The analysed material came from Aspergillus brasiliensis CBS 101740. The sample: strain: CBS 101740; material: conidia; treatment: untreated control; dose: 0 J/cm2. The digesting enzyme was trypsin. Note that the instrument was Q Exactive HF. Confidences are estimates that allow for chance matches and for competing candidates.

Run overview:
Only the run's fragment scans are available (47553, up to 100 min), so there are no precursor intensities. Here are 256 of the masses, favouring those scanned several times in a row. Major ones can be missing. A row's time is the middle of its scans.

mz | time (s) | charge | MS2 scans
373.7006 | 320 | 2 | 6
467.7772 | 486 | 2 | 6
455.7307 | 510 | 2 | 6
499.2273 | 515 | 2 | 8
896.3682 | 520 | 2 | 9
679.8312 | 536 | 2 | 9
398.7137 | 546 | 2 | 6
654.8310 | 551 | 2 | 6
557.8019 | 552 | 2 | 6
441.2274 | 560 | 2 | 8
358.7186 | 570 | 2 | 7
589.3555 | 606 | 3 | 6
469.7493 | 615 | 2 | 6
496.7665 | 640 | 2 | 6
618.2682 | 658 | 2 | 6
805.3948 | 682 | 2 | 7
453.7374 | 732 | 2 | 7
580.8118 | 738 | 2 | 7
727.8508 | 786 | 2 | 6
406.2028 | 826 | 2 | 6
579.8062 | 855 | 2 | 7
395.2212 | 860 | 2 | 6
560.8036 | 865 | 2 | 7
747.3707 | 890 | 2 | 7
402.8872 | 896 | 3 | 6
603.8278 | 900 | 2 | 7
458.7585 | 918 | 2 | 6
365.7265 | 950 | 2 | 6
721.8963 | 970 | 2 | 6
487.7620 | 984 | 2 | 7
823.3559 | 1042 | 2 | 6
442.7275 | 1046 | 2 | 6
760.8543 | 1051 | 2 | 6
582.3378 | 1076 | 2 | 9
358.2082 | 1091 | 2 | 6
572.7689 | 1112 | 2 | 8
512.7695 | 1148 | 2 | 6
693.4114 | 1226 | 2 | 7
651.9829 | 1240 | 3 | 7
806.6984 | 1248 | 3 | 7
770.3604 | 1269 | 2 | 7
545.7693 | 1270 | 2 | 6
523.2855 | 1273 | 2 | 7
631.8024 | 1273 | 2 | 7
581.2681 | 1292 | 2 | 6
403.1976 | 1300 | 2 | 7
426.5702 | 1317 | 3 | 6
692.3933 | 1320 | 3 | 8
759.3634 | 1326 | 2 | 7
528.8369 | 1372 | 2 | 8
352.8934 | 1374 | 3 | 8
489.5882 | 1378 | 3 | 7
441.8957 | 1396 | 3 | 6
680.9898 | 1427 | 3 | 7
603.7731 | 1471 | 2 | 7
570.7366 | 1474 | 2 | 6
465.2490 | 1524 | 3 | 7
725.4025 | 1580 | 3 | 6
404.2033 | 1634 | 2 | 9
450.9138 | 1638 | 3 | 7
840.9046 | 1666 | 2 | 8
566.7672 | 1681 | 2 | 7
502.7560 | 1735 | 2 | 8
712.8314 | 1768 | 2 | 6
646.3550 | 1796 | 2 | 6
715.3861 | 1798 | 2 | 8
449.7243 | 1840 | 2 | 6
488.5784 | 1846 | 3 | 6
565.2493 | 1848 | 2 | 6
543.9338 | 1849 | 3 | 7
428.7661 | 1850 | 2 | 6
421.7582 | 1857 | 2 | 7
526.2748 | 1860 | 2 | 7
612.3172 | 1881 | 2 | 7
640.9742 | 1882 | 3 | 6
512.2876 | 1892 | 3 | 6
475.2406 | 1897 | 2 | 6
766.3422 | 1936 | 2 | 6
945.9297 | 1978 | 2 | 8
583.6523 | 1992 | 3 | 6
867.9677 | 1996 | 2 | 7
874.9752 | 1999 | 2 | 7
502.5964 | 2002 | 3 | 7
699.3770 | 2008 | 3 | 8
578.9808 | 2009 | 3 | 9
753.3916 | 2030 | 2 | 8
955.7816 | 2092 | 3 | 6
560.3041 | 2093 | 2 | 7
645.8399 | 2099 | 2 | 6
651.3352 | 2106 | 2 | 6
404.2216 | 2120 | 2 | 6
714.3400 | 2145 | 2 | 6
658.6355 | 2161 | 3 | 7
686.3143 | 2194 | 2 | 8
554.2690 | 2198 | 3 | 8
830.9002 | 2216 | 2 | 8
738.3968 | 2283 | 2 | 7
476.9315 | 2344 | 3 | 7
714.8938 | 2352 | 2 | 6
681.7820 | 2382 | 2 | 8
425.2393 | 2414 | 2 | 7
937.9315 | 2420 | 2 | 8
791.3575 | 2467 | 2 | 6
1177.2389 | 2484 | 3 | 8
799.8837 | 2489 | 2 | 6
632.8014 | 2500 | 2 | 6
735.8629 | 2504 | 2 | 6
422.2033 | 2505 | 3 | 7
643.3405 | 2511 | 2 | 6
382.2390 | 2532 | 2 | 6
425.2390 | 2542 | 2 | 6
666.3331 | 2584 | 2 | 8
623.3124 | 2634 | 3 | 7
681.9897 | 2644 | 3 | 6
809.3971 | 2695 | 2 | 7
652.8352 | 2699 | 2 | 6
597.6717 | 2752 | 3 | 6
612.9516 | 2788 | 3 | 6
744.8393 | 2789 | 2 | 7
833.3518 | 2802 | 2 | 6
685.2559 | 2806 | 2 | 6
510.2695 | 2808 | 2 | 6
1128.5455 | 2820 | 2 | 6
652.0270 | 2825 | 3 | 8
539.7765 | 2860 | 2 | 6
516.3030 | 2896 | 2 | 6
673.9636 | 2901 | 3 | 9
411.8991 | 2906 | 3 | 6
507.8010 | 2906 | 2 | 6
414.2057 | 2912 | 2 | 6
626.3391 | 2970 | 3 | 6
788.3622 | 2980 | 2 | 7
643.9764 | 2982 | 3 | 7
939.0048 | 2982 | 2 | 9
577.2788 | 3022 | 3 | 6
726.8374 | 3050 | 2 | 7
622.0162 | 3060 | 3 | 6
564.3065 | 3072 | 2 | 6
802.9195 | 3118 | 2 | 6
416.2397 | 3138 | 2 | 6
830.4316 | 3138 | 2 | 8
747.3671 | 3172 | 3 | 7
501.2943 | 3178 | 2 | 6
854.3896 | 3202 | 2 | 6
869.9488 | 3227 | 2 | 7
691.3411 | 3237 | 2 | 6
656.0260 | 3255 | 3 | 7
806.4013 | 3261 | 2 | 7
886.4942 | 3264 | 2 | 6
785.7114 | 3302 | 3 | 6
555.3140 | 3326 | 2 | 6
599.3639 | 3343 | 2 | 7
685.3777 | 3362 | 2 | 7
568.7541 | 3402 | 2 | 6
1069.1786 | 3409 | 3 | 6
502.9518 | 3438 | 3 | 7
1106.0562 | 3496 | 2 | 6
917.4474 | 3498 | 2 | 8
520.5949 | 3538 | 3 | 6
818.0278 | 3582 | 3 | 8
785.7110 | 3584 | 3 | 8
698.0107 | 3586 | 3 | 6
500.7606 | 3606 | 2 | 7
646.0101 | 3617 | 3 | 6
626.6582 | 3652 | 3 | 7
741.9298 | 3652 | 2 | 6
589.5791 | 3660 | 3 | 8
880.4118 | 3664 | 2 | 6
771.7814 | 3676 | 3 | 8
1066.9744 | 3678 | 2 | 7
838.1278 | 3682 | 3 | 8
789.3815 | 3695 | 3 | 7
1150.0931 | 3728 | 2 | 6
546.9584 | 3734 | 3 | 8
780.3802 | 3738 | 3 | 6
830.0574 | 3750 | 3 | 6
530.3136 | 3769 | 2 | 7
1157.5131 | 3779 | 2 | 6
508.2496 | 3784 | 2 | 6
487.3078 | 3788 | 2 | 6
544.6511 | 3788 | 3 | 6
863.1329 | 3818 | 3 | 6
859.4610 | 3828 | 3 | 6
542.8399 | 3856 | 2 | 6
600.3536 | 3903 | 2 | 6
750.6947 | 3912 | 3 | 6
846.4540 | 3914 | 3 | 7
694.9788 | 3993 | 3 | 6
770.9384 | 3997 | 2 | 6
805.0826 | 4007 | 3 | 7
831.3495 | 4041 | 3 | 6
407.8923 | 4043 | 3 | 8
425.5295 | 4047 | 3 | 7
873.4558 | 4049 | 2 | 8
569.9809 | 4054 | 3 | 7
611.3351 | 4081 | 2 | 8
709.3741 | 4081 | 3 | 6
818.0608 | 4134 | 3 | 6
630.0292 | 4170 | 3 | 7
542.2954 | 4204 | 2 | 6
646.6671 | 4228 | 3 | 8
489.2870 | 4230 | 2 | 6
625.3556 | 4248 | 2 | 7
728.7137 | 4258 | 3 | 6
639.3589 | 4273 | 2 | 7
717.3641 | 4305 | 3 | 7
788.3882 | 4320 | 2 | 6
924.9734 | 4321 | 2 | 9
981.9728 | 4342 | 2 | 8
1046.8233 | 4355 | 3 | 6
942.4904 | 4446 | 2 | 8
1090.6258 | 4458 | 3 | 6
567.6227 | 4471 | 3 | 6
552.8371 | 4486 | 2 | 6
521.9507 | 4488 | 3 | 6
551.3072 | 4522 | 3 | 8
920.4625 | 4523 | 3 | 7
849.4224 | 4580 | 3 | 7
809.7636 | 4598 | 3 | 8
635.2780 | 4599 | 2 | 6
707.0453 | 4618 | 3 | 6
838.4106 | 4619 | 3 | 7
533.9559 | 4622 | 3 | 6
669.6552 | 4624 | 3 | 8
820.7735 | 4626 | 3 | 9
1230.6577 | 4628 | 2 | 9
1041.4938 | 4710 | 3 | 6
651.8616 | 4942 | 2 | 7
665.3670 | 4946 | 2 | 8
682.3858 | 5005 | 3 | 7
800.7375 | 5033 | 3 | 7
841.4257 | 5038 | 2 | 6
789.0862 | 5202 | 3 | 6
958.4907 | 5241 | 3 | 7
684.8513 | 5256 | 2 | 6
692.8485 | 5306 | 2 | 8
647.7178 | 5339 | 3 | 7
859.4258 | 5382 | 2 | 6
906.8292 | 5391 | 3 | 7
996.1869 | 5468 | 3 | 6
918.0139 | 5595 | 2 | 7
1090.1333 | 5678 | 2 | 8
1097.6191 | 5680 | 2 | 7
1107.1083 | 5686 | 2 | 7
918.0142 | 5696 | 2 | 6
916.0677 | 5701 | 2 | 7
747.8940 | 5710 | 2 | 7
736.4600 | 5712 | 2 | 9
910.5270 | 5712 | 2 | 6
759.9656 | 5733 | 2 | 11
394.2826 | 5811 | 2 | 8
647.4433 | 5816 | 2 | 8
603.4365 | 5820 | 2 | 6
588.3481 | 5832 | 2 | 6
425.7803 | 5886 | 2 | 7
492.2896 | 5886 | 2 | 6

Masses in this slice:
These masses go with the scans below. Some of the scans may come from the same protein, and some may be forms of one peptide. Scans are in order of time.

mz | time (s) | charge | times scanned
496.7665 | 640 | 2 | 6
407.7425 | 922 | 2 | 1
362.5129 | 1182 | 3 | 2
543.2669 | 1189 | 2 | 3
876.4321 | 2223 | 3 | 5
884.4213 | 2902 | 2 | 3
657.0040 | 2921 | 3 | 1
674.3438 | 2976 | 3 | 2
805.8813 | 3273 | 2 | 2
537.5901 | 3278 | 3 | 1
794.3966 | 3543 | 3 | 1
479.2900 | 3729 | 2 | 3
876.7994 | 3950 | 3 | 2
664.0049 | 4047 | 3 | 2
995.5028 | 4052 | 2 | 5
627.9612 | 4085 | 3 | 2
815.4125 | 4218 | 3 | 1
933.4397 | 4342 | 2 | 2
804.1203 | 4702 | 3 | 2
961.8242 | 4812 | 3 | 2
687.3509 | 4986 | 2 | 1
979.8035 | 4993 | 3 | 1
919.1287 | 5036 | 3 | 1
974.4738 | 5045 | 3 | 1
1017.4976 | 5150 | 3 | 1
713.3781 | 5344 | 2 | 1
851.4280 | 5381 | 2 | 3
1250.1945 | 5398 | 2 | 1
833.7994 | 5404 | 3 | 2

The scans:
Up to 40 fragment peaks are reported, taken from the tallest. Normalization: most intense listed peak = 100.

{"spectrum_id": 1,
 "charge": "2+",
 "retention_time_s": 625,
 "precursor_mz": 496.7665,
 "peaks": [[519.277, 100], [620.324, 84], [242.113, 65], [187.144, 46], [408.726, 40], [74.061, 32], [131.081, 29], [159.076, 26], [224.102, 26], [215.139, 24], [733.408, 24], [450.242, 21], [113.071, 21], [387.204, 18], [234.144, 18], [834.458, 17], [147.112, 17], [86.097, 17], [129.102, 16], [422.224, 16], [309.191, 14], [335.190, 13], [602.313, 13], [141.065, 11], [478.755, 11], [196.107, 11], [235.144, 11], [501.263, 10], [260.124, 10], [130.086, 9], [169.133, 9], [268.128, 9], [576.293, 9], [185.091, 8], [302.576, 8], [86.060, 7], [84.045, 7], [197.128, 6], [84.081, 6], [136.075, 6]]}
Top hit: SATELISGSK - 0.35; or SAETLISGSK - 0.15
The order of two neighbouring residues is in doubt.
Peak assignments, assuming the first:
y_1: 147.112
y_2: 234.144
y_7: 733.408
y_8: 834.458
b_2: 159.076
b_3: 260.124
y_1-H2O: 129.102
y_1-NH3: 130.086
y_8-H2O++: 408.726
b_2-H2O: 141.065
b_3-H2O: 242.113
a_2: 131.081
immonium T: 74.061
immonium E-H2O: 84.045
immonium K-NH3: 84.081
immonium L/I: 86.097

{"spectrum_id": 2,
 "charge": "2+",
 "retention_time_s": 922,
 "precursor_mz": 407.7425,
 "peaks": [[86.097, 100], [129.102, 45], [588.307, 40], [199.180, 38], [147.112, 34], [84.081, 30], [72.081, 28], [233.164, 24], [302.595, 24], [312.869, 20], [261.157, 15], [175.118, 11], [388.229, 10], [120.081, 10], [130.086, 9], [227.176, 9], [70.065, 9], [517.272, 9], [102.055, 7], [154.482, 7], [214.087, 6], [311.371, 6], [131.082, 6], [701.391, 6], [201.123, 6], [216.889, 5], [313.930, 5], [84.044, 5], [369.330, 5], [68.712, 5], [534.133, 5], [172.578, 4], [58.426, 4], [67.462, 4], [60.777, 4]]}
Top hit: ILAEAAAR - 0.90
Peak assignments:
y_1: 175.118
y_4: 388.229
y_5: 517.272
y_6: 588.307
y_7: 701.391
b_2: 227.176
a_2: 199.180
immonium E-H2O: 84.044
immonium L/I: 86.097
immonium E: 102.055

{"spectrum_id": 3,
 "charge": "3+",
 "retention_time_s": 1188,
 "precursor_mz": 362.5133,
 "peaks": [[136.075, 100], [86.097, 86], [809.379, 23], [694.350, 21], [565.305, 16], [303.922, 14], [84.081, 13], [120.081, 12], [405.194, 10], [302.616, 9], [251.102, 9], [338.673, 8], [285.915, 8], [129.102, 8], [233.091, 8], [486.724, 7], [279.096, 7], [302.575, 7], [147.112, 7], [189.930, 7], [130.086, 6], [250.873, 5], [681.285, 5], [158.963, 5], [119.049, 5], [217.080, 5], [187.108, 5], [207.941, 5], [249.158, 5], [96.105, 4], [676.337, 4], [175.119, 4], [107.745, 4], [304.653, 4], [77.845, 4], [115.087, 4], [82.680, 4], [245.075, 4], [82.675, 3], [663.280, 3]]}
Top hit: IYDEFRDK - 0.99
Peak assignments:
y_1: 147.112
y_4: 565.305
y_5: 694.350
y_6: 809.379
y_6++: 405.194
y_7++: 486.724
y_1-H2O: 129.102
y_1-NH3: 130.086
y_5-H2O: 676.337
y_5-H2O++: 338.673
a_2: 249.158
int. DE-CO: 217.080
int. DE: 245.075
int. YD-CO: 251.102
int. YD: 279.096
immonium K-NH3: 84.081
immonium L/I: 86.097
immonium F: 120.081
immonium Y: 136.075

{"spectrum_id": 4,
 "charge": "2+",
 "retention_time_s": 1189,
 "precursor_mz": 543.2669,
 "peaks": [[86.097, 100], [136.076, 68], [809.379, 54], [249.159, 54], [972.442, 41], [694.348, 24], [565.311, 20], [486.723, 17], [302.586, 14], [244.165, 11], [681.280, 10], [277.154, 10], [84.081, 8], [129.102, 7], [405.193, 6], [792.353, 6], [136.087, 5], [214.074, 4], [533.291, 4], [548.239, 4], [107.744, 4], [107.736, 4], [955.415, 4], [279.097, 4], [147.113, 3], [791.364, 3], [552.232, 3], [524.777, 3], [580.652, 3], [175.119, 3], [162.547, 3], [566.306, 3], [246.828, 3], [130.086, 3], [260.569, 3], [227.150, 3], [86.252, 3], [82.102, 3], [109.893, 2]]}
The same neutral mass as scan 3, in a different charge state and at about the same time. The peaks in common include scan 3's y_1, y_4, y_5, y_6, y_6++ and y_7++.
Top hit: IYDEFRDK - 0.99
Peak assignments:
y_1: 147.113
y_4: 565.311
y_5: 694.348
y_6: 809.379
y_6++: 405.193
y_7: 972.442
y_7++: 486.723
b_2: 277.154
y_1-H2O: 129.102
y_1-NH3: 130.086
y_6-H2O: 791.364
y_6-NH3: 792.353
y_7-NH3: 955.415
a_2: 249.159
int. YD: 279.097
immonium K-NH3: 84.081
immonium L/I: 86.097
immonium Y: 136.076

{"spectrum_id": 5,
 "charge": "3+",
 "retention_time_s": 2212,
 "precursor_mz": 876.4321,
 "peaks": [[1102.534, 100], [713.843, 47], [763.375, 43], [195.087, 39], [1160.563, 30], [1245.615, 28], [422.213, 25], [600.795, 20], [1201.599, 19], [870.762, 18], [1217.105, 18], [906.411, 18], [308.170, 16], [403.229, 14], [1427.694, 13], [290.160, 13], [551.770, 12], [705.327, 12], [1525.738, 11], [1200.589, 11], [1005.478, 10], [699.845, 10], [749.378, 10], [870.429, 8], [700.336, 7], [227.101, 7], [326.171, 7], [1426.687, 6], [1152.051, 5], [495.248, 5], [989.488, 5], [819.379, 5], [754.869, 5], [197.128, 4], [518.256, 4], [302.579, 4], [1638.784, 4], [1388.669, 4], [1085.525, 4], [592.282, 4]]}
Top hit: HGINPANREPNPEVPVSTAEDLDR - 0.99
Peak assignments:
y_3: 403.229
y_4: 518.256
y_7: 819.379
y_8: 906.411
y_9: 1005.478
y_10: 1102.534
y_10++: 551.770
y_11: 1201.599
y_13: 1427.694
y_15: 1638.784
y_21++: 1160.563
y_22++: 1217.105
y_23++: 1245.615
b_2: 195.087
b_3: 308.170
b_4: 422.213
b_9: 989.488
b_9++: 495.248
b_11: 1200.589
b_11++: 600.795
b_13: 1426.687
b_13++: 713.843
b_14: 1525.738
b_14++: 763.375
y_21-NH3++: 1152.051
b_3-H2O: 290.160
b_11-NH3++: 592.282
b_13-NH3++: 705.327
b_14-NH3++: 754.869
prec-H2O+++: 870.429
prec-NH3+++: 870.762
int. VP: 197.128
int. EP: 227.101
int. PEV: 326.171

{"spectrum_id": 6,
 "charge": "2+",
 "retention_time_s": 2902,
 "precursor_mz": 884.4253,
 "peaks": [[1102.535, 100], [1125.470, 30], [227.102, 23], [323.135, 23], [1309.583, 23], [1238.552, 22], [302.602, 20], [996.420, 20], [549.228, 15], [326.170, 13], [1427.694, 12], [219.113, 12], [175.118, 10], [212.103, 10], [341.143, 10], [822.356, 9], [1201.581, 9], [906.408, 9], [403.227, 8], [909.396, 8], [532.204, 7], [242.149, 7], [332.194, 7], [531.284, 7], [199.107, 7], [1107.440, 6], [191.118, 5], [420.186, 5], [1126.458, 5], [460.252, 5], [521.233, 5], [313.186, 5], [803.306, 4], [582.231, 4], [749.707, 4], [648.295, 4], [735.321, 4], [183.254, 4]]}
Compared with scan 5, the neutral mass is about 859.44 Da lighter. The peaks in common include scan 5's y_3, y_8, y_10 and y_13. Moved by the same mass: that scan's b_11 to 341.143 (b_3 here).
Top hit: EPNPEVPVSTAEDLDR - 0.90
Peak assignments:
y_1: 175.118
y_3: 403.227
y_8: 906.408
y_10: 1102.535
y_13: 1427.694
b_2: 227.102
b_3: 341.143
b_3-H2O: 323.135
b_4-H2O: 420.186
b_5-H2O: 549.228
b_6-H2O: 648.295
a_2: 199.107
int. PN: 212.103
int. PEV: 326.170

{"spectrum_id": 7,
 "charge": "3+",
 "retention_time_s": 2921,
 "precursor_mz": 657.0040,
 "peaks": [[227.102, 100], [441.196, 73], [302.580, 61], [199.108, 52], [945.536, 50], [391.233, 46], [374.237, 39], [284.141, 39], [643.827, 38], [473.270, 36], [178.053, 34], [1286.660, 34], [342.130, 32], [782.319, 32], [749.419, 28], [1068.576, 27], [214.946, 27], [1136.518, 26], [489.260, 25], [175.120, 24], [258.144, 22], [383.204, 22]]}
Top hit: GAIPEVDPDEPVETKPFK selected as M+1 - 0.60
Peak assignments:
y_3: 391.233
y_6: 749.419
y_8: 945.536
y_8++: 473.270
y_11: 1286.660
y_11++: 643.827
int. PDE: 342.130
int. PEVD: 441.196

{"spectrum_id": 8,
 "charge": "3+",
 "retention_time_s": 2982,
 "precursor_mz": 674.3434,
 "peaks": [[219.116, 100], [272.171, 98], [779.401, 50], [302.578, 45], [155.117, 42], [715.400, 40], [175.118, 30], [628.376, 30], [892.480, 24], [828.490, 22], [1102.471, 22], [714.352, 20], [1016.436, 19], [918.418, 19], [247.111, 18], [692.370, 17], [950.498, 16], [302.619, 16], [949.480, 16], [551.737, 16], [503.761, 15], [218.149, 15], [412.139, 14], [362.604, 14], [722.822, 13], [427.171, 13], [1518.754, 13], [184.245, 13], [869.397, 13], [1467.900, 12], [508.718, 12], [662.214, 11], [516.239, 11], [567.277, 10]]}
Top hit: GKDQANPSAM[Oxidation]ILSGSM[Oxidation]LLR - 0.90
Peak assignments:
y_1: 175.118
y_6: 692.370
y_7: 779.401
y_8: 892.480
b_9: 869.397
b_10: 1016.436
b_10++: 508.718
y_6-CH4SO: 628.376
y_7-CH4SO: 715.400
y_8-CH4SO: 828.490

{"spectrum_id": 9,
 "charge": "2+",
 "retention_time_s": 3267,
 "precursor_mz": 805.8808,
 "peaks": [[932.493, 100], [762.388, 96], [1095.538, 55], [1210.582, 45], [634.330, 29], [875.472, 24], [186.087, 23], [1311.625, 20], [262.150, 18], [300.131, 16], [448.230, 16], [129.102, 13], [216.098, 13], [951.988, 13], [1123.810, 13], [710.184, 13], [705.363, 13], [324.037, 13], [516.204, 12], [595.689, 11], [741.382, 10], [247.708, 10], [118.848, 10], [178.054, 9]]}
Top hit: ANNTDYGLGASVWSR - 0.99
Peak assignments:
y_2: 262.150
y_3: 448.230
y_5: 634.330
y_6: 705.363
y_7: 762.388
y_8: 875.472
y_9: 932.493
y_11: 1210.582
y_12: 1311.625
b_2: 186.087
b_3: 300.131
b_5: 516.204
int. NT: 216.098

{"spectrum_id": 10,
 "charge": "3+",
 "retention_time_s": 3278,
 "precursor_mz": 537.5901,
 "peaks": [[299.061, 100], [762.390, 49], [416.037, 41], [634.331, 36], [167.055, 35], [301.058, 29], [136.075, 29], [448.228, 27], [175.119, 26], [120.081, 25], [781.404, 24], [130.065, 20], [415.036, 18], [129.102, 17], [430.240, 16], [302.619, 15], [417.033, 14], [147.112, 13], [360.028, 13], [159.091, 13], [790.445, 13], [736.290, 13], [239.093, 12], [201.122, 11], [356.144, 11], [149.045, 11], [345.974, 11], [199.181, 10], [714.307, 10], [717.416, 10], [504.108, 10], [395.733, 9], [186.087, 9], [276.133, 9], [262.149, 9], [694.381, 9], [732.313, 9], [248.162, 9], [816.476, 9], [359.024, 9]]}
Same neutral mass as scan 9, in a different charge state and at about the same time. The peaks in common include scan 9's b_2, y_2, y_3, y_5 and y_7.
Top hit: ANNTDYGLGASVWSR - 0.99
Peak assignments:
y_1: 175.119
y_2: 262.149
y_3: 448.228
y_5: 634.331
y_7: 762.390
b_2: 186.087
b_7: 736.290
immonium Y: 136.075
immonium W: 159.091

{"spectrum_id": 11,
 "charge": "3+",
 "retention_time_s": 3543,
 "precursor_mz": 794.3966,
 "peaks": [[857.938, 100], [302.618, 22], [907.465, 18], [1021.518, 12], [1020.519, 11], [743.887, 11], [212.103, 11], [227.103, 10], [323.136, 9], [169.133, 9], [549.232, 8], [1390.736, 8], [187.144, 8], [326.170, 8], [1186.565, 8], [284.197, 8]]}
Top hit: EPNPEVPVSTAEDLDRAVGAASR selected as M+1 - 0.60
Peak assignments:
y_17++: 857.938
y_18++: 907.465
y_20++: 1020.519
b_2: 227.103
b_3-H2O: 323.136
b_5-H2O: 549.232
int. PN: 212.103
int. PEV: 326.170

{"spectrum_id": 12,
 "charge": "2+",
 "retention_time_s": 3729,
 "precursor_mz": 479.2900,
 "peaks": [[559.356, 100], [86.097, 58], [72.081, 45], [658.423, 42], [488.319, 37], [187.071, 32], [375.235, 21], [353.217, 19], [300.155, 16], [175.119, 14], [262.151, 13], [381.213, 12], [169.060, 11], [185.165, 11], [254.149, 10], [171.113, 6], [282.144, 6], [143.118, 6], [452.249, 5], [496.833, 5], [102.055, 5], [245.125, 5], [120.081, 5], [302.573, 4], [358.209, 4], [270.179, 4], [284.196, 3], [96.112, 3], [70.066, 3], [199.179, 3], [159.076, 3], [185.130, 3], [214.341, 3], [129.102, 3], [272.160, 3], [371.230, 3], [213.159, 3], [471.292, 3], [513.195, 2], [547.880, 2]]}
Top hit: EGLVALLSR - 0.99
Peak assignments:
y_1: 175.119
y_2: 262.151
y_3: 375.235
y_4: 488.319
y_5: 559.356
y_6: 658.423
b_2: 187.071
b_3: 300.155
y_2-NH3: 245.125
y_3-NH3: 358.209
y_4-NH3: 471.292
b_2-H2O: 169.060
b_3-H2O: 282.144
b_4-H2O: 381.213
b_5-H2O: 452.249
a_1: 102.055
a_2: 159.076
a_3: 272.160
int. GL-CO: 143.118
int. GL: 171.113
int. AL: 185.130
int. LV-CO: 185.165
int. LV: 213.159
int. GLV: 270.179
int. LVA: 284.196
immonium V: 72.081
immonium L/I: 86.097

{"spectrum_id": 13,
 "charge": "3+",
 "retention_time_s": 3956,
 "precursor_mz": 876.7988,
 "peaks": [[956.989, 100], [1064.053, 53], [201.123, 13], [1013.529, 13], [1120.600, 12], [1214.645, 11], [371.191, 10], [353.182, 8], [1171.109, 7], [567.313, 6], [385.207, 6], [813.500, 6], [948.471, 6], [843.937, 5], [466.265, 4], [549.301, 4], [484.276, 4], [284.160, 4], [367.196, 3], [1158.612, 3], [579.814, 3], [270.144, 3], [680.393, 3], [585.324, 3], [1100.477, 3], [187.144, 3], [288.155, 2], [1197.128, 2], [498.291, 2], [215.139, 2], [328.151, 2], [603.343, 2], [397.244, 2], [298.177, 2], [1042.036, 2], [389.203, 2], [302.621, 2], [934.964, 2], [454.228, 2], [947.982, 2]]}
Top hit: no confident match

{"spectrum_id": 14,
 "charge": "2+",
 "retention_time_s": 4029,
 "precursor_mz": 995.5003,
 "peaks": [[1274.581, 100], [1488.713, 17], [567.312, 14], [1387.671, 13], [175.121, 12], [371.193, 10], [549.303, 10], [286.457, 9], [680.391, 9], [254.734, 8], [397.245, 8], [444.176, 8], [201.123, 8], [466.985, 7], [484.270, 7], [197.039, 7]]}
Top hit: SLSTITIPETVVND[Methyl]TDDR - 0.10; or SLSTITIPETVVNDTD[Methyl]DR - 0.10; or SLSTITIPETVVNDTDD[Methyl]R - 0.10; or SLSTITIPE[Methyl]TVVNDTDDR - 0.05
These differ only in where the modification sits.
Peak assignments, assuming the first:
y_1: 175.121
y_11: 1274.581
y_12: 1387.671
y_13: 1488.713
b_2: 201.123
b_4-H2O: 371.193
b_5-H2O: 484.270

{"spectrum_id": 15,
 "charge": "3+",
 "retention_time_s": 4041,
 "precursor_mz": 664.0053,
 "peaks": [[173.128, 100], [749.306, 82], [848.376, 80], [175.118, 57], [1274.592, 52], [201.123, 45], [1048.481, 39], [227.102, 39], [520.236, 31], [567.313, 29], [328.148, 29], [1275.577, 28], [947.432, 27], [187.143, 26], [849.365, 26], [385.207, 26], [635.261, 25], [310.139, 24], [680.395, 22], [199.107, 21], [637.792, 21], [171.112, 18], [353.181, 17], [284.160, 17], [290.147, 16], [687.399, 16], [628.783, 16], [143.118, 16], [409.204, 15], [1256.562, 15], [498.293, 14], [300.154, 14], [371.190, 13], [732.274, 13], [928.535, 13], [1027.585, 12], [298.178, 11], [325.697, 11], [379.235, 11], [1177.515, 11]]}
Top hit: no confident match

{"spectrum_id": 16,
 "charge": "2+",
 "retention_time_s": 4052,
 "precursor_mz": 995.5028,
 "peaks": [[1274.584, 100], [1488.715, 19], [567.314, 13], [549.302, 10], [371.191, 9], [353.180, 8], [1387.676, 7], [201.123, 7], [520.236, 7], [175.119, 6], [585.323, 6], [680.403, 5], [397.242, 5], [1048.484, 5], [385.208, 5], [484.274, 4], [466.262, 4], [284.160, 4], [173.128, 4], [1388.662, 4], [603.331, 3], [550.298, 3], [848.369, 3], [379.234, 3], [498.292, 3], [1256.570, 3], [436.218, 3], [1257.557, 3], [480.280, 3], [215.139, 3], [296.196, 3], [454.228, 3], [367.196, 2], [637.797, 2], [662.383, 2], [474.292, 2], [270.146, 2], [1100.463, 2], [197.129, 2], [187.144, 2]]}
Top hit: unidentified

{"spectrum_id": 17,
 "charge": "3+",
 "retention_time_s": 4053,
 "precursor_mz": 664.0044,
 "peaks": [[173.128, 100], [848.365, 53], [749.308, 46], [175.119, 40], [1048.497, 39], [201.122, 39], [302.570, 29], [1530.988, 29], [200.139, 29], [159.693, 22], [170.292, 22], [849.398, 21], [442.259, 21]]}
Top hit: unassigned

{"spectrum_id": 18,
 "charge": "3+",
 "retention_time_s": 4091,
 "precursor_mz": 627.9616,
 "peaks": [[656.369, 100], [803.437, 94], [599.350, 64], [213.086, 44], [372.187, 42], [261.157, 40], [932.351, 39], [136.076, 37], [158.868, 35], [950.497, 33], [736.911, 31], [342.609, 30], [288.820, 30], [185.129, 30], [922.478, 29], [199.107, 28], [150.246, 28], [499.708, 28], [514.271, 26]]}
Top hit: M[Oxidation]GEGTEPDVFFGPLQNK - 0.90
Peak assignments:
y_2: 261.157
y_5: 599.350
y_6: 656.369
y_7: 803.437
y_8: 950.497
b_9: 932.351
y_3-NH3: 372.187
int. PD: 213.086

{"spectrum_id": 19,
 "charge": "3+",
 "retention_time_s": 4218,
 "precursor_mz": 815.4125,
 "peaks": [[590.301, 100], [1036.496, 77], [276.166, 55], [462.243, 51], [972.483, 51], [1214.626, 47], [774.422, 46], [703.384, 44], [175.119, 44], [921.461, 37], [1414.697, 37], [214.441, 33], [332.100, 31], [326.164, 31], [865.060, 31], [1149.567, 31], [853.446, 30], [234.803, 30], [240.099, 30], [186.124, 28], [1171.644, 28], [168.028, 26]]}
Top hit: EQGKPLNQASIELDM[Oxidation]AIQWTR - 0.90
Peak assignments:
y_1: 175.119
y_2: 276.166
y_3: 462.243
y_4: 590.301
y_5: 703.384
y_6: 774.422
y_7: 921.461
y_9: 1149.567
y_8-CH4SO: 972.483
b_2-H2O: 240.099
int. GK: 186.124

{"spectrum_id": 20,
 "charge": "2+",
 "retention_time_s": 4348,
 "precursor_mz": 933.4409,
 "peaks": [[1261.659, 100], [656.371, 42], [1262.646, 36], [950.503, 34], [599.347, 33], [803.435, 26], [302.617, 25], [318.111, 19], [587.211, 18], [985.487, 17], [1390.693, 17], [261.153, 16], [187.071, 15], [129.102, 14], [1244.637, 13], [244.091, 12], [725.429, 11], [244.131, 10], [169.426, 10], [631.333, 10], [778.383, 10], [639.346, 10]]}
Compared with scan 18, this peptide measures about 16.00 Da lighter. Recurring here: that scan's y_2, y_5, y_6, y_7 and y_8.
Top hit: MGEGTEPDVFFGPLQNK - 0.99
Peak assignments:
y_2: 261.153
y_5: 599.347
y_6: 656.371
y_7: 803.435
y_8: 950.503
y_11: 1261.659
y_11++: 631.333
y_12: 1390.693
b_3: 318.111
y_1-H2O: 129.102
y_2-NH3: 244.131
y_6-NH3: 639.346
y_11-NH3: 1244.637
b_6-H2O: 587.211
int. GE: 187.071
int. GEG: 244.091

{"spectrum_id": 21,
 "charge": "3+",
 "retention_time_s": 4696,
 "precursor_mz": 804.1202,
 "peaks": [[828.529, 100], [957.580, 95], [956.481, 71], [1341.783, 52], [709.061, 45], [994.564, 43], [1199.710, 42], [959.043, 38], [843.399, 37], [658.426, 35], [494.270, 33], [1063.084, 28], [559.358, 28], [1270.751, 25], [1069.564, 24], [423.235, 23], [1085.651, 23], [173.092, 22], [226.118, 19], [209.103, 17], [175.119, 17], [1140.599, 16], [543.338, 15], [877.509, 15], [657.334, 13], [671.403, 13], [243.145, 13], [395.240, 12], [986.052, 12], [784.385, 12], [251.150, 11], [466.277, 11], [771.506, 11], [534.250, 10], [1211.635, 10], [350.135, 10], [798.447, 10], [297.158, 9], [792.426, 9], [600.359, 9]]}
Relative to scan 12, the neutral mass is about 1452.77 Da heavier. Shared peaks include scan 12's y_1, y_5 and y_6.
Top hit: TAIHAYADLIAANKEGLVALLSR - 0.99
Peak assignments:
y_1: 175.119
y_5: 559.358
y_6: 658.426
y_7: 771.506
y_8: 828.529
y_9: 957.580
y_10: 1085.651
y_10++: 543.338
y_11: 1199.710
y_11++: 600.359
y_12: 1270.751
y_13: 1341.783
y_13++: 671.403
y_17++: 877.509
y_18++: 959.043
y_19++: 994.564
y_20++: 1063.084
y_20+++: 709.061
b_2: 173.092
b_4: 423.235
b_5: 494.270
b_6: 657.334
b_8: 843.399
b_9: 956.481
b_10: 1069.564
b_11: 1140.599
b_12: 1211.635
y_19-NH3++: 986.052
a_4: 395.240
a_5: 466.277
prec-NH3+++: 798.447
int. HA: 209.103
int. NK: 243.145
int. IH: 251.150
int. YAD: 350.135

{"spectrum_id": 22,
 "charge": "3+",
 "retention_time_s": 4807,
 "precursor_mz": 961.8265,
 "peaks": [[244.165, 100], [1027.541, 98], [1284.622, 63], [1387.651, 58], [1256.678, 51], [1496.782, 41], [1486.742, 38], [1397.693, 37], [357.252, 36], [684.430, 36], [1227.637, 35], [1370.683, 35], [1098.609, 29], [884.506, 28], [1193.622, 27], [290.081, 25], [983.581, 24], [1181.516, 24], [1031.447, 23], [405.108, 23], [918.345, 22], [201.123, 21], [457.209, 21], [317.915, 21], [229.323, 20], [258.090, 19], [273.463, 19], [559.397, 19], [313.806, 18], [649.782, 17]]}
Top hit: KVTLELGGNDPC[Carbamidomethyl]IVC[Carbamidomethyl]EDVDIDAIIPK - 0.90
Peak assignments:
y_2: 244.165
y_3: 357.252
y_8: 884.506
y_9: 983.581
y_10: 1098.609
y_11: 1227.637
y_12: 1387.651
y_13: 1486.742
b_6: 684.430
b_10: 1027.541
b_12: 1284.622
b_13: 1397.693
b_14: 1496.782
int. VT: 201.123
int. PC[Carbamidomethyl]: 258.090
int. C[Carbamidomethyl]E: 290.081
int. C[Carbamidomethyl]ED: 405.108

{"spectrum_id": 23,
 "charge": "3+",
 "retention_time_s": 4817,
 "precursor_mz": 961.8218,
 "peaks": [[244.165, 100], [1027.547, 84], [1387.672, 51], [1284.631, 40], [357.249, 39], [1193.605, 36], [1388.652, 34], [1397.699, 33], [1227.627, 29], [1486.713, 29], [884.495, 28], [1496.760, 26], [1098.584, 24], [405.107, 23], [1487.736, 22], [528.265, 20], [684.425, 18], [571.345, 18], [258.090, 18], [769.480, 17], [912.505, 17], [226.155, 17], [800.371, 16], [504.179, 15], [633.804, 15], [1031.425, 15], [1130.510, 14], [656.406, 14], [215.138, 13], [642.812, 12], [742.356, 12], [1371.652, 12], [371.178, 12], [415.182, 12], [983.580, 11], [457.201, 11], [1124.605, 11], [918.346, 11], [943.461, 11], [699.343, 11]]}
Same precursor as scan 22 and at about the same time. Shared peaks include scan 22's b_14, y_2, y_3, y_8, y_9, y_10, y_11 and y_12.
Top hit: KVTLELGGNDPC[Carbamidomethyl]IVC[Carbamidomethyl]EDVDIDAIIPK - 0.99
Peak assignments:
y_2: 244.165
y_3: 357.249
y_6: 656.406
y_7: 769.480
y_8: 884.495
y_9: 983.580
y_10: 1098.584
y_11: 1227.627
y_12: 1387.672
b_5: 571.345
b_6: 684.425
b_9: 912.505
b_10: 1027.547
b_11: 1124.605
b_12: 1284.631
b_12++: 642.812
b_13: 1397.699
b_14: 1496.760
y_2-H2O: 226.155
b_12-H2O++: 633.804
int. TL: 215.138
int. PC[Carbamidomethyl]: 258.090
int. C[Carbamidomethyl]ED: 405.107
int. DIDA: 415.182

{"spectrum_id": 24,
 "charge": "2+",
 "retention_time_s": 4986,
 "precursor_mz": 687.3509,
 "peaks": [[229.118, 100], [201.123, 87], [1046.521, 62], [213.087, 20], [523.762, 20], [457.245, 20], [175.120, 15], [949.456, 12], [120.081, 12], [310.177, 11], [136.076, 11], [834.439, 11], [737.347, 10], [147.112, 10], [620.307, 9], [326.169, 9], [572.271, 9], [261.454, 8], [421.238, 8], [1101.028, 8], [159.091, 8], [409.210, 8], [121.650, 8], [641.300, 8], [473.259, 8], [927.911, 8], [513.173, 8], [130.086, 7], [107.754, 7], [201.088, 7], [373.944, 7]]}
Top hit: DLVPDLTYFYK - 0.99
Peak assignments:
y_1: 147.112
y_2: 310.177
y_3: 457.245
y_4: 620.307
y_6: 834.439
y_7: 949.456
y_8: 1046.521
y_8++: 523.762
b_2: 229.118
y_1-NH3: 130.086
y_6-NH3++: 409.210
a_2: 201.123
int. PD: 213.087
int. PDL: 326.169
int. PDLTYF: 737.347
immonium F: 120.081
immonium Y: 136.076

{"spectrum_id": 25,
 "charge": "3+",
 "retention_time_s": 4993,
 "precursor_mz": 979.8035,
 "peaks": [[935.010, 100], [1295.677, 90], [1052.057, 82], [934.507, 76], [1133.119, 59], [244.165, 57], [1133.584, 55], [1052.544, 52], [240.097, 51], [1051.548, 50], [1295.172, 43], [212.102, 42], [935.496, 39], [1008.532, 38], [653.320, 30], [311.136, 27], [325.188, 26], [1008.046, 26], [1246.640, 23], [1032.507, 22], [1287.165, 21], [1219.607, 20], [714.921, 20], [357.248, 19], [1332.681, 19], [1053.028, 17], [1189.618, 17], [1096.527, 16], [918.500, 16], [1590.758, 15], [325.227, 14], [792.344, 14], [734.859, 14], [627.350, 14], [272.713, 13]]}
Top hit: MSGLGVEW[Oxidation]GQNGLTGWC[Carbamidomethyl]NSQTLWLPK selected as M+2 - 0.25; or M[Oxidation]SGLGVEWGQNGLTGWC[Carbamidomethyl]NSQTLWLPK selected as M+2 - 0.25; or MSGLGVEWGQNGLTGW[Oxidation]C[Carbamidomethyl]NSQTLWLPK selected as M+2 - 0.05
These differ only in where the modification sits.
Peak assignments, assuming the first:
y_2: 244.165
y_3: 357.248
y_10: 1246.640
y_13: 1590.758

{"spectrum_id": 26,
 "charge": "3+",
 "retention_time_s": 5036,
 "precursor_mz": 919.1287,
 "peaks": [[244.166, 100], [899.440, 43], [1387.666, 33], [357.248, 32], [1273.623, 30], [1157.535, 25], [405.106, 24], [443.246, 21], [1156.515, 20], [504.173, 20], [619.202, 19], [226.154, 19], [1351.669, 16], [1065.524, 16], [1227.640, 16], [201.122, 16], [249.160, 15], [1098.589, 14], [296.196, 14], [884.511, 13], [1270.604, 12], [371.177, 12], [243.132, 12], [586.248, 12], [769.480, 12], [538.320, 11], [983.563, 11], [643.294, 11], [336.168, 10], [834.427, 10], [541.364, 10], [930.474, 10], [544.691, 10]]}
Against scan 23, the neutral mass is about 128.08 Da lighter. Recurring here: that scan's y_2, y_3, y_7, y_8, y_9, y_10, y_11 and y_12.
Top hit: VTLELGGNDPC[Carbamidomethyl]IVC[Carbamidomethyl]EDVDIDAIIPK - 0.90
Peak assignments:
y_2: 244.166
y_3: 357.248
y_5: 541.364
y_7: 769.480
y_8: 884.511
y_9: 983.563
y_10: 1098.589
y_11: 1227.640
y_12: 1387.666
b_2: 201.122
b_4: 443.246
b_9: 899.440
b_11: 1156.515
y_2-H2O: 226.154
b_3-H2O: 296.196
b_5-H2O: 538.320
b_13-NH3: 1351.669
int. LE: 243.132
int. C[Carbamidomethyl]ED: 405.106
int. VC[Carbamidomethyl]ED: 504.173

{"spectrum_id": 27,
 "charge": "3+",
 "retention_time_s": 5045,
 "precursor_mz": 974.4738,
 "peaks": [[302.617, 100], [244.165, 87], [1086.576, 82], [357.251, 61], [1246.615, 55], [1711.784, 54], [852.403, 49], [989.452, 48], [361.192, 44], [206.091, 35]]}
Top hit: MSGLGVEWGQNGLTGWC[Carbamidomethyl]NSQTLWLPK selected as M+2 - 0.55
Peak assignments:
y_2: 244.165
y_3: 357.251
y_9: 1086.576
y_10: 1246.615

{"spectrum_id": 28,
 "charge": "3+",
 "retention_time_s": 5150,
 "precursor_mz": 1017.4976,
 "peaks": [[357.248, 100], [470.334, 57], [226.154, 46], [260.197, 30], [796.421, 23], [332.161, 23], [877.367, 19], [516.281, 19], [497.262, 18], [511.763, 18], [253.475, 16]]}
Top hit: M[Oxidation]SGLGVEWGQNGLTGWC[Carbamidomethyl]NSQTLWLPKL selected as M+2 - 0.30; or MSGLGVEWGQNGLTGWC[Carbamidomethyl]NSQTLW[Oxidation]LPKL selected as M+2 - 0.10; or MSGLGVEW[Oxidation]GQNGLTGWC[Carbamidomethyl]NSQTLWLPKL selected as M+2 - 0.10; or MSGLGVEWGQNGLTGW[Oxidation]C[Carbamidomethyl]NSQTLWLPKL selected as M+2 - 0.10
These differ only in where the modification sits.
Peak assignments, assuming the first:
y_2: 260.197
y_3: 357.248
y_4: 470.334
int. PK: 226.154

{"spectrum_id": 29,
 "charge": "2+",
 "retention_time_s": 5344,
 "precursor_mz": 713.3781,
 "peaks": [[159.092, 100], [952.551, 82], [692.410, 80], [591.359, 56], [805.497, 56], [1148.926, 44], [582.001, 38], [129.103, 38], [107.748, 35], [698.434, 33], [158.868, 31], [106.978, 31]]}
Top hit: ATWDFLTFVLGR - 0.90
Peak assignments:
y_5: 591.359
y_6: 692.410
y_7: 805.497
y_8: 952.551
immonium W: 159.092

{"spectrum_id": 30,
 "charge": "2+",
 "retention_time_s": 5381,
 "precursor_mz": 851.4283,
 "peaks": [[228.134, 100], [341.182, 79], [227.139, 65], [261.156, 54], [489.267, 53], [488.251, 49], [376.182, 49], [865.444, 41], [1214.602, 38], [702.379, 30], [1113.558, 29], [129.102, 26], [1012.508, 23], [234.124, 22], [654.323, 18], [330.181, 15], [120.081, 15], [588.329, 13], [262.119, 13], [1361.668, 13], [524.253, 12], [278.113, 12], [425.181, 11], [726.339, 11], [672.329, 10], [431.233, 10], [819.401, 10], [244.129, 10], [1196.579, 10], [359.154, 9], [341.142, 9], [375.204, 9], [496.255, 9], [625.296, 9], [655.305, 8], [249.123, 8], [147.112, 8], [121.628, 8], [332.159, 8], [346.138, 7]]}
Top hit: [Acetyl]-ALNFTTFYNVIDNK - 0.99
Peak assignments:
y_1: 147.112
y_2: 261.156
y_3: 376.182
y_4: 489.267
y_5: 588.329
y_6: 702.379
y_7: 865.444
y_8: 1012.508
y_9: 1113.558
y_10: 1214.602
y_11: 1361.668
b_2: 227.139
b_3: 341.182
b_4: 488.251
y_1-H2O: 129.102
y_2-NH3: 244.129
y_3-NH3: 359.154
b_6-H2O: 672.329
b_7-H2O: 819.401
int. LN: 228.134
int. NF-CO: 234.124
int. FT: 249.123
int. NF: 262.119
int. YN: 278.113
int. LNF: 375.204
int. FYN: 425.181
int. FYNV: 524.253
immonium F: 120.081

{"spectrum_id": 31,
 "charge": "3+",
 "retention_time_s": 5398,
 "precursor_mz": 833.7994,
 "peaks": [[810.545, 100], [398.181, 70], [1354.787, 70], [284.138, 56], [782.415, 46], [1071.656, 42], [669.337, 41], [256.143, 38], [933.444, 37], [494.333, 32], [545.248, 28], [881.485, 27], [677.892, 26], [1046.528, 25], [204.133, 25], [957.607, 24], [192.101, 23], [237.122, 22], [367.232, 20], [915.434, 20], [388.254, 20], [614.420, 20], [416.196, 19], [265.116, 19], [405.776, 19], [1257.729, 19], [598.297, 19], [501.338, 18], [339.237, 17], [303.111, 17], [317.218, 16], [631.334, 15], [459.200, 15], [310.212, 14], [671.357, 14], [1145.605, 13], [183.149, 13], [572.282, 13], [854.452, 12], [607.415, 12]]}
Top hit: YTPIGVC[Carbamidomethyl]AAIVPWNFPVLLAIGK - 0.99
Peak assignments:
y_2: 204.133
y_3: 317.218
y_4: 388.254
y_5: 501.338
y_6: 614.420
y_8: 810.545
y_8++: 405.776
y_9: 957.607
y_10: 1071.656
y_11: 1257.729
y_12: 1354.787
y_12++: 677.892
b_2: 265.116
b_6: 631.334
b_9: 933.444
b_10: 1046.528
b_11: 1145.605
b_9-H2O: 915.434
a_2: 237.122
int. PW-CO: 256.143
int. PW: 284.138
int. C[Carbamidomethyl]AA: 303.111
int. IVP: 310.212
int. PIGV: 367.232
int. PWN: 398.181
int. C[Carbamidomethyl]AAI: 416.196
int. PVLLA: 494.333
int. PWNF: 545.248
int. PIGVC[Carbamidomethyl]A: 598.297
int. PVLLAI: 607.415

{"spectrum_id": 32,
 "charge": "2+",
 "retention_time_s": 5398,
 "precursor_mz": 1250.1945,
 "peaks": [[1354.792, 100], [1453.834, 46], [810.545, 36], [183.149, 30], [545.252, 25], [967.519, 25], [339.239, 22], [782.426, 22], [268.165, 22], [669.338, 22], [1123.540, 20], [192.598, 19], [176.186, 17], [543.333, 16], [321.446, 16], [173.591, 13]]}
Top hit: YTPIGVC[Carbamidomethyl]AAIVPWNFPVLLAIGK - 0.60
Peak assignments:
y_8: 810.545
y_12: 1354.792
y_13: 1453.834
int. PIG: 268.165
int. PWNF: 545.252

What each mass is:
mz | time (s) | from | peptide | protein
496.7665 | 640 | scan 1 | SATELISGSK (only a guess) | -
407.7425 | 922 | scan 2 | ILAEAAAR | PRISE-like Rossmann-fold domain-containing protein (A0A1L9UGQ6)
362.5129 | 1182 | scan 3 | IYDEFRDK | aldehyde dehydrogenase (NAD(+)) (A0A1L9UZG1)
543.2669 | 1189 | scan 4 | IYDEFRDK | aldehyde dehydrogenase (NAD(+)) (A0A1L9UZG1)
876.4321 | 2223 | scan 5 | HGINPANREPNPEVPVSTAEDLDR | aldehyde dehydrogenase (NAD(+)) (A0A1L9UZG1)
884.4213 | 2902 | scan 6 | EPNPEVPVSTAEDLDR | aldehyde dehydrogenase (NAD(+)) (A0A1L9UZG1)
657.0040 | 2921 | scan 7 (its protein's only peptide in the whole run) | GAIPEVDPDEPVETKPFK selected as M+1 (uncertain) | Cytochrome c oxidase subunit (A0A1L9UY20), if the peptide is right (rests on one peptide)
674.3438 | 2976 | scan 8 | GKDQANPSAM[Oxidation]ILSGSM[Oxidation]LLR | Isocitrate dehydrogenase [NAD] subunit 1, mitochondrial (A0A1L9UGJ5)
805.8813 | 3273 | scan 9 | ANNTDYGLGASVWSR | aldehyde dehydrogenase (NAD(+)) (A0A1L9UZG1)
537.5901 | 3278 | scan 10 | ANNTDYGLGASVWSR | aldehyde dehydrogenase (NAD(+)) (A0A1L9UZG1)
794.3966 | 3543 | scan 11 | EPNPEVPVSTAEDLDRAVGAASR selected as M+1 (uncertain) | aldehyde dehydrogenase (NAD(+)) (A0A1L9UZG1), if the peptide is right
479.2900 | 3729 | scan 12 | EGLVALLSR | aldehyde dehydrogenase (NAD(+)) (A0A1L9UZG1)
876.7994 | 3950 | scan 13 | unknown | -
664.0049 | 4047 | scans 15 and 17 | unknown | -
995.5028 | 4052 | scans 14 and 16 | SLSTITIPETVVND[Methyl]TDDR (only a guess) | aldehyde dehydrogenase (NAD(+)) (A0A1L9UZG1), if the peptide is right
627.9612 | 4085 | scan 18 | M[Oxidation]GEGTEPDVFFGPLQNK | aldehyde dehydrogenase (NAD(+)) (A0A1L9UZG1)
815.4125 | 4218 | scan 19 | EQGKPLNQASIELDM[Oxidation]AIQWTR | aldehyde dehydrogenase (NAD(+)) (A0A1L9UZG1)
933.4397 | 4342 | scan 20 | MGEGTEPDVFFGPLQNK | aldehyde dehydrogenase (NAD(+)) (A0A1L9UZG1)
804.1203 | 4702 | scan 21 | TAIHAYADLIAANKEGLVALLSR | aldehyde dehydrogenase (NAD(+)) (A0A1L9UZG1)
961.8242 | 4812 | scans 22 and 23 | KVTLELGGNDPC[Carbamidomethyl]IVC[Carbamidomethyl]EDVDIDAIIPK | aldehyde dehydrogenase (NAD(+)) (A0A1L9UZG1)
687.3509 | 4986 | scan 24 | DLVPDLTYFYK | Succinate dehydrogenase [ubiquinone] iron-sulfur subunit, mitochondrial (A0A1L9UZM1)
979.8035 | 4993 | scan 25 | MSGLGVEW[Oxidation]GQNGLTGWC[Carbamidomethyl]NSQTLWLPK selected as M+2 (only a guess) | aldehyde dehydrogenase (NAD(+)) (A0A1L9UZG1), if the peptide is right
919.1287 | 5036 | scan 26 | VTLELGGNDPC[Carbamidomethyl]IVC[Carbamidomethyl]EDVDIDAIIPK | aldehyde dehydrogenase (NAD(+)) (A0A1L9UZG1)
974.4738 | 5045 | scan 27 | MSGLGVEWGQNGLTGWC[Carbamidomethyl]NSQTLWLPK selected as M+2 (uncertain) | aldehyde dehydrogenase (NAD(+)) (A0A1L9UZG1), if the peptide is right
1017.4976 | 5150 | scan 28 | M[Oxidation]SGLGVEWGQNGLTGWC[Carbamidomethyl]NSQTLWLPKL selected as M+2 (only a guess) | aldehyde dehydrogenase (NAD(+)) (A0A1L9UZG1), if the peptide is right
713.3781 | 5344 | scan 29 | ATWDFLTFVLGR | PRISE-like Rossmann-fold domain-containing protein (A0A1L9UGQ6)
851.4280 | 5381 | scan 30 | [Acetyl]-ALNFTTFYNVIDNK | aldehyde dehydrogenase (NAD(+)) (A0A1L9UZG1)
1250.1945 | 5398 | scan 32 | YTPIGVC[Carbamidomethyl]AAIVPWNFPVLLAIGK (uncertain) | aldehyde dehydrogenase (NAD(+)) (A0A1L9UZG1), if the peptide is right
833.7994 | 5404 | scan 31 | YTPIGVC[Carbamidomethyl]AAIVPWNFPVLLAIGK | aldehyde dehydrogenase (NAD(+)) (A0A1L9UZG1)

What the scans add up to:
- Scans 2 and 29: 2 peptides of PRISE-like Rossmann-fold domain-containing protein (ASPBRDRAFT_126986, A0A1L9UGQ6). These scans cover residues 159-166 and 358-369 of its 418 residues.
- Scans 3, 4, 5, 6, 9, 10, 12, 18, 19, 20, 21, 22, 23, 26, 30 and 31: 12 peptides of aldehyde dehydrogenase (NAD(+)) (ASPBRDRAFT_50012, A0A1L9UZG1). These scans cover residues 2-15, 24-47, 69-112, 136-158, 241-266, 291-298, 308-324 and 397-411 of its 473 residues. Scans 11, 14, 25, 27, 28 and 32 may belong here too.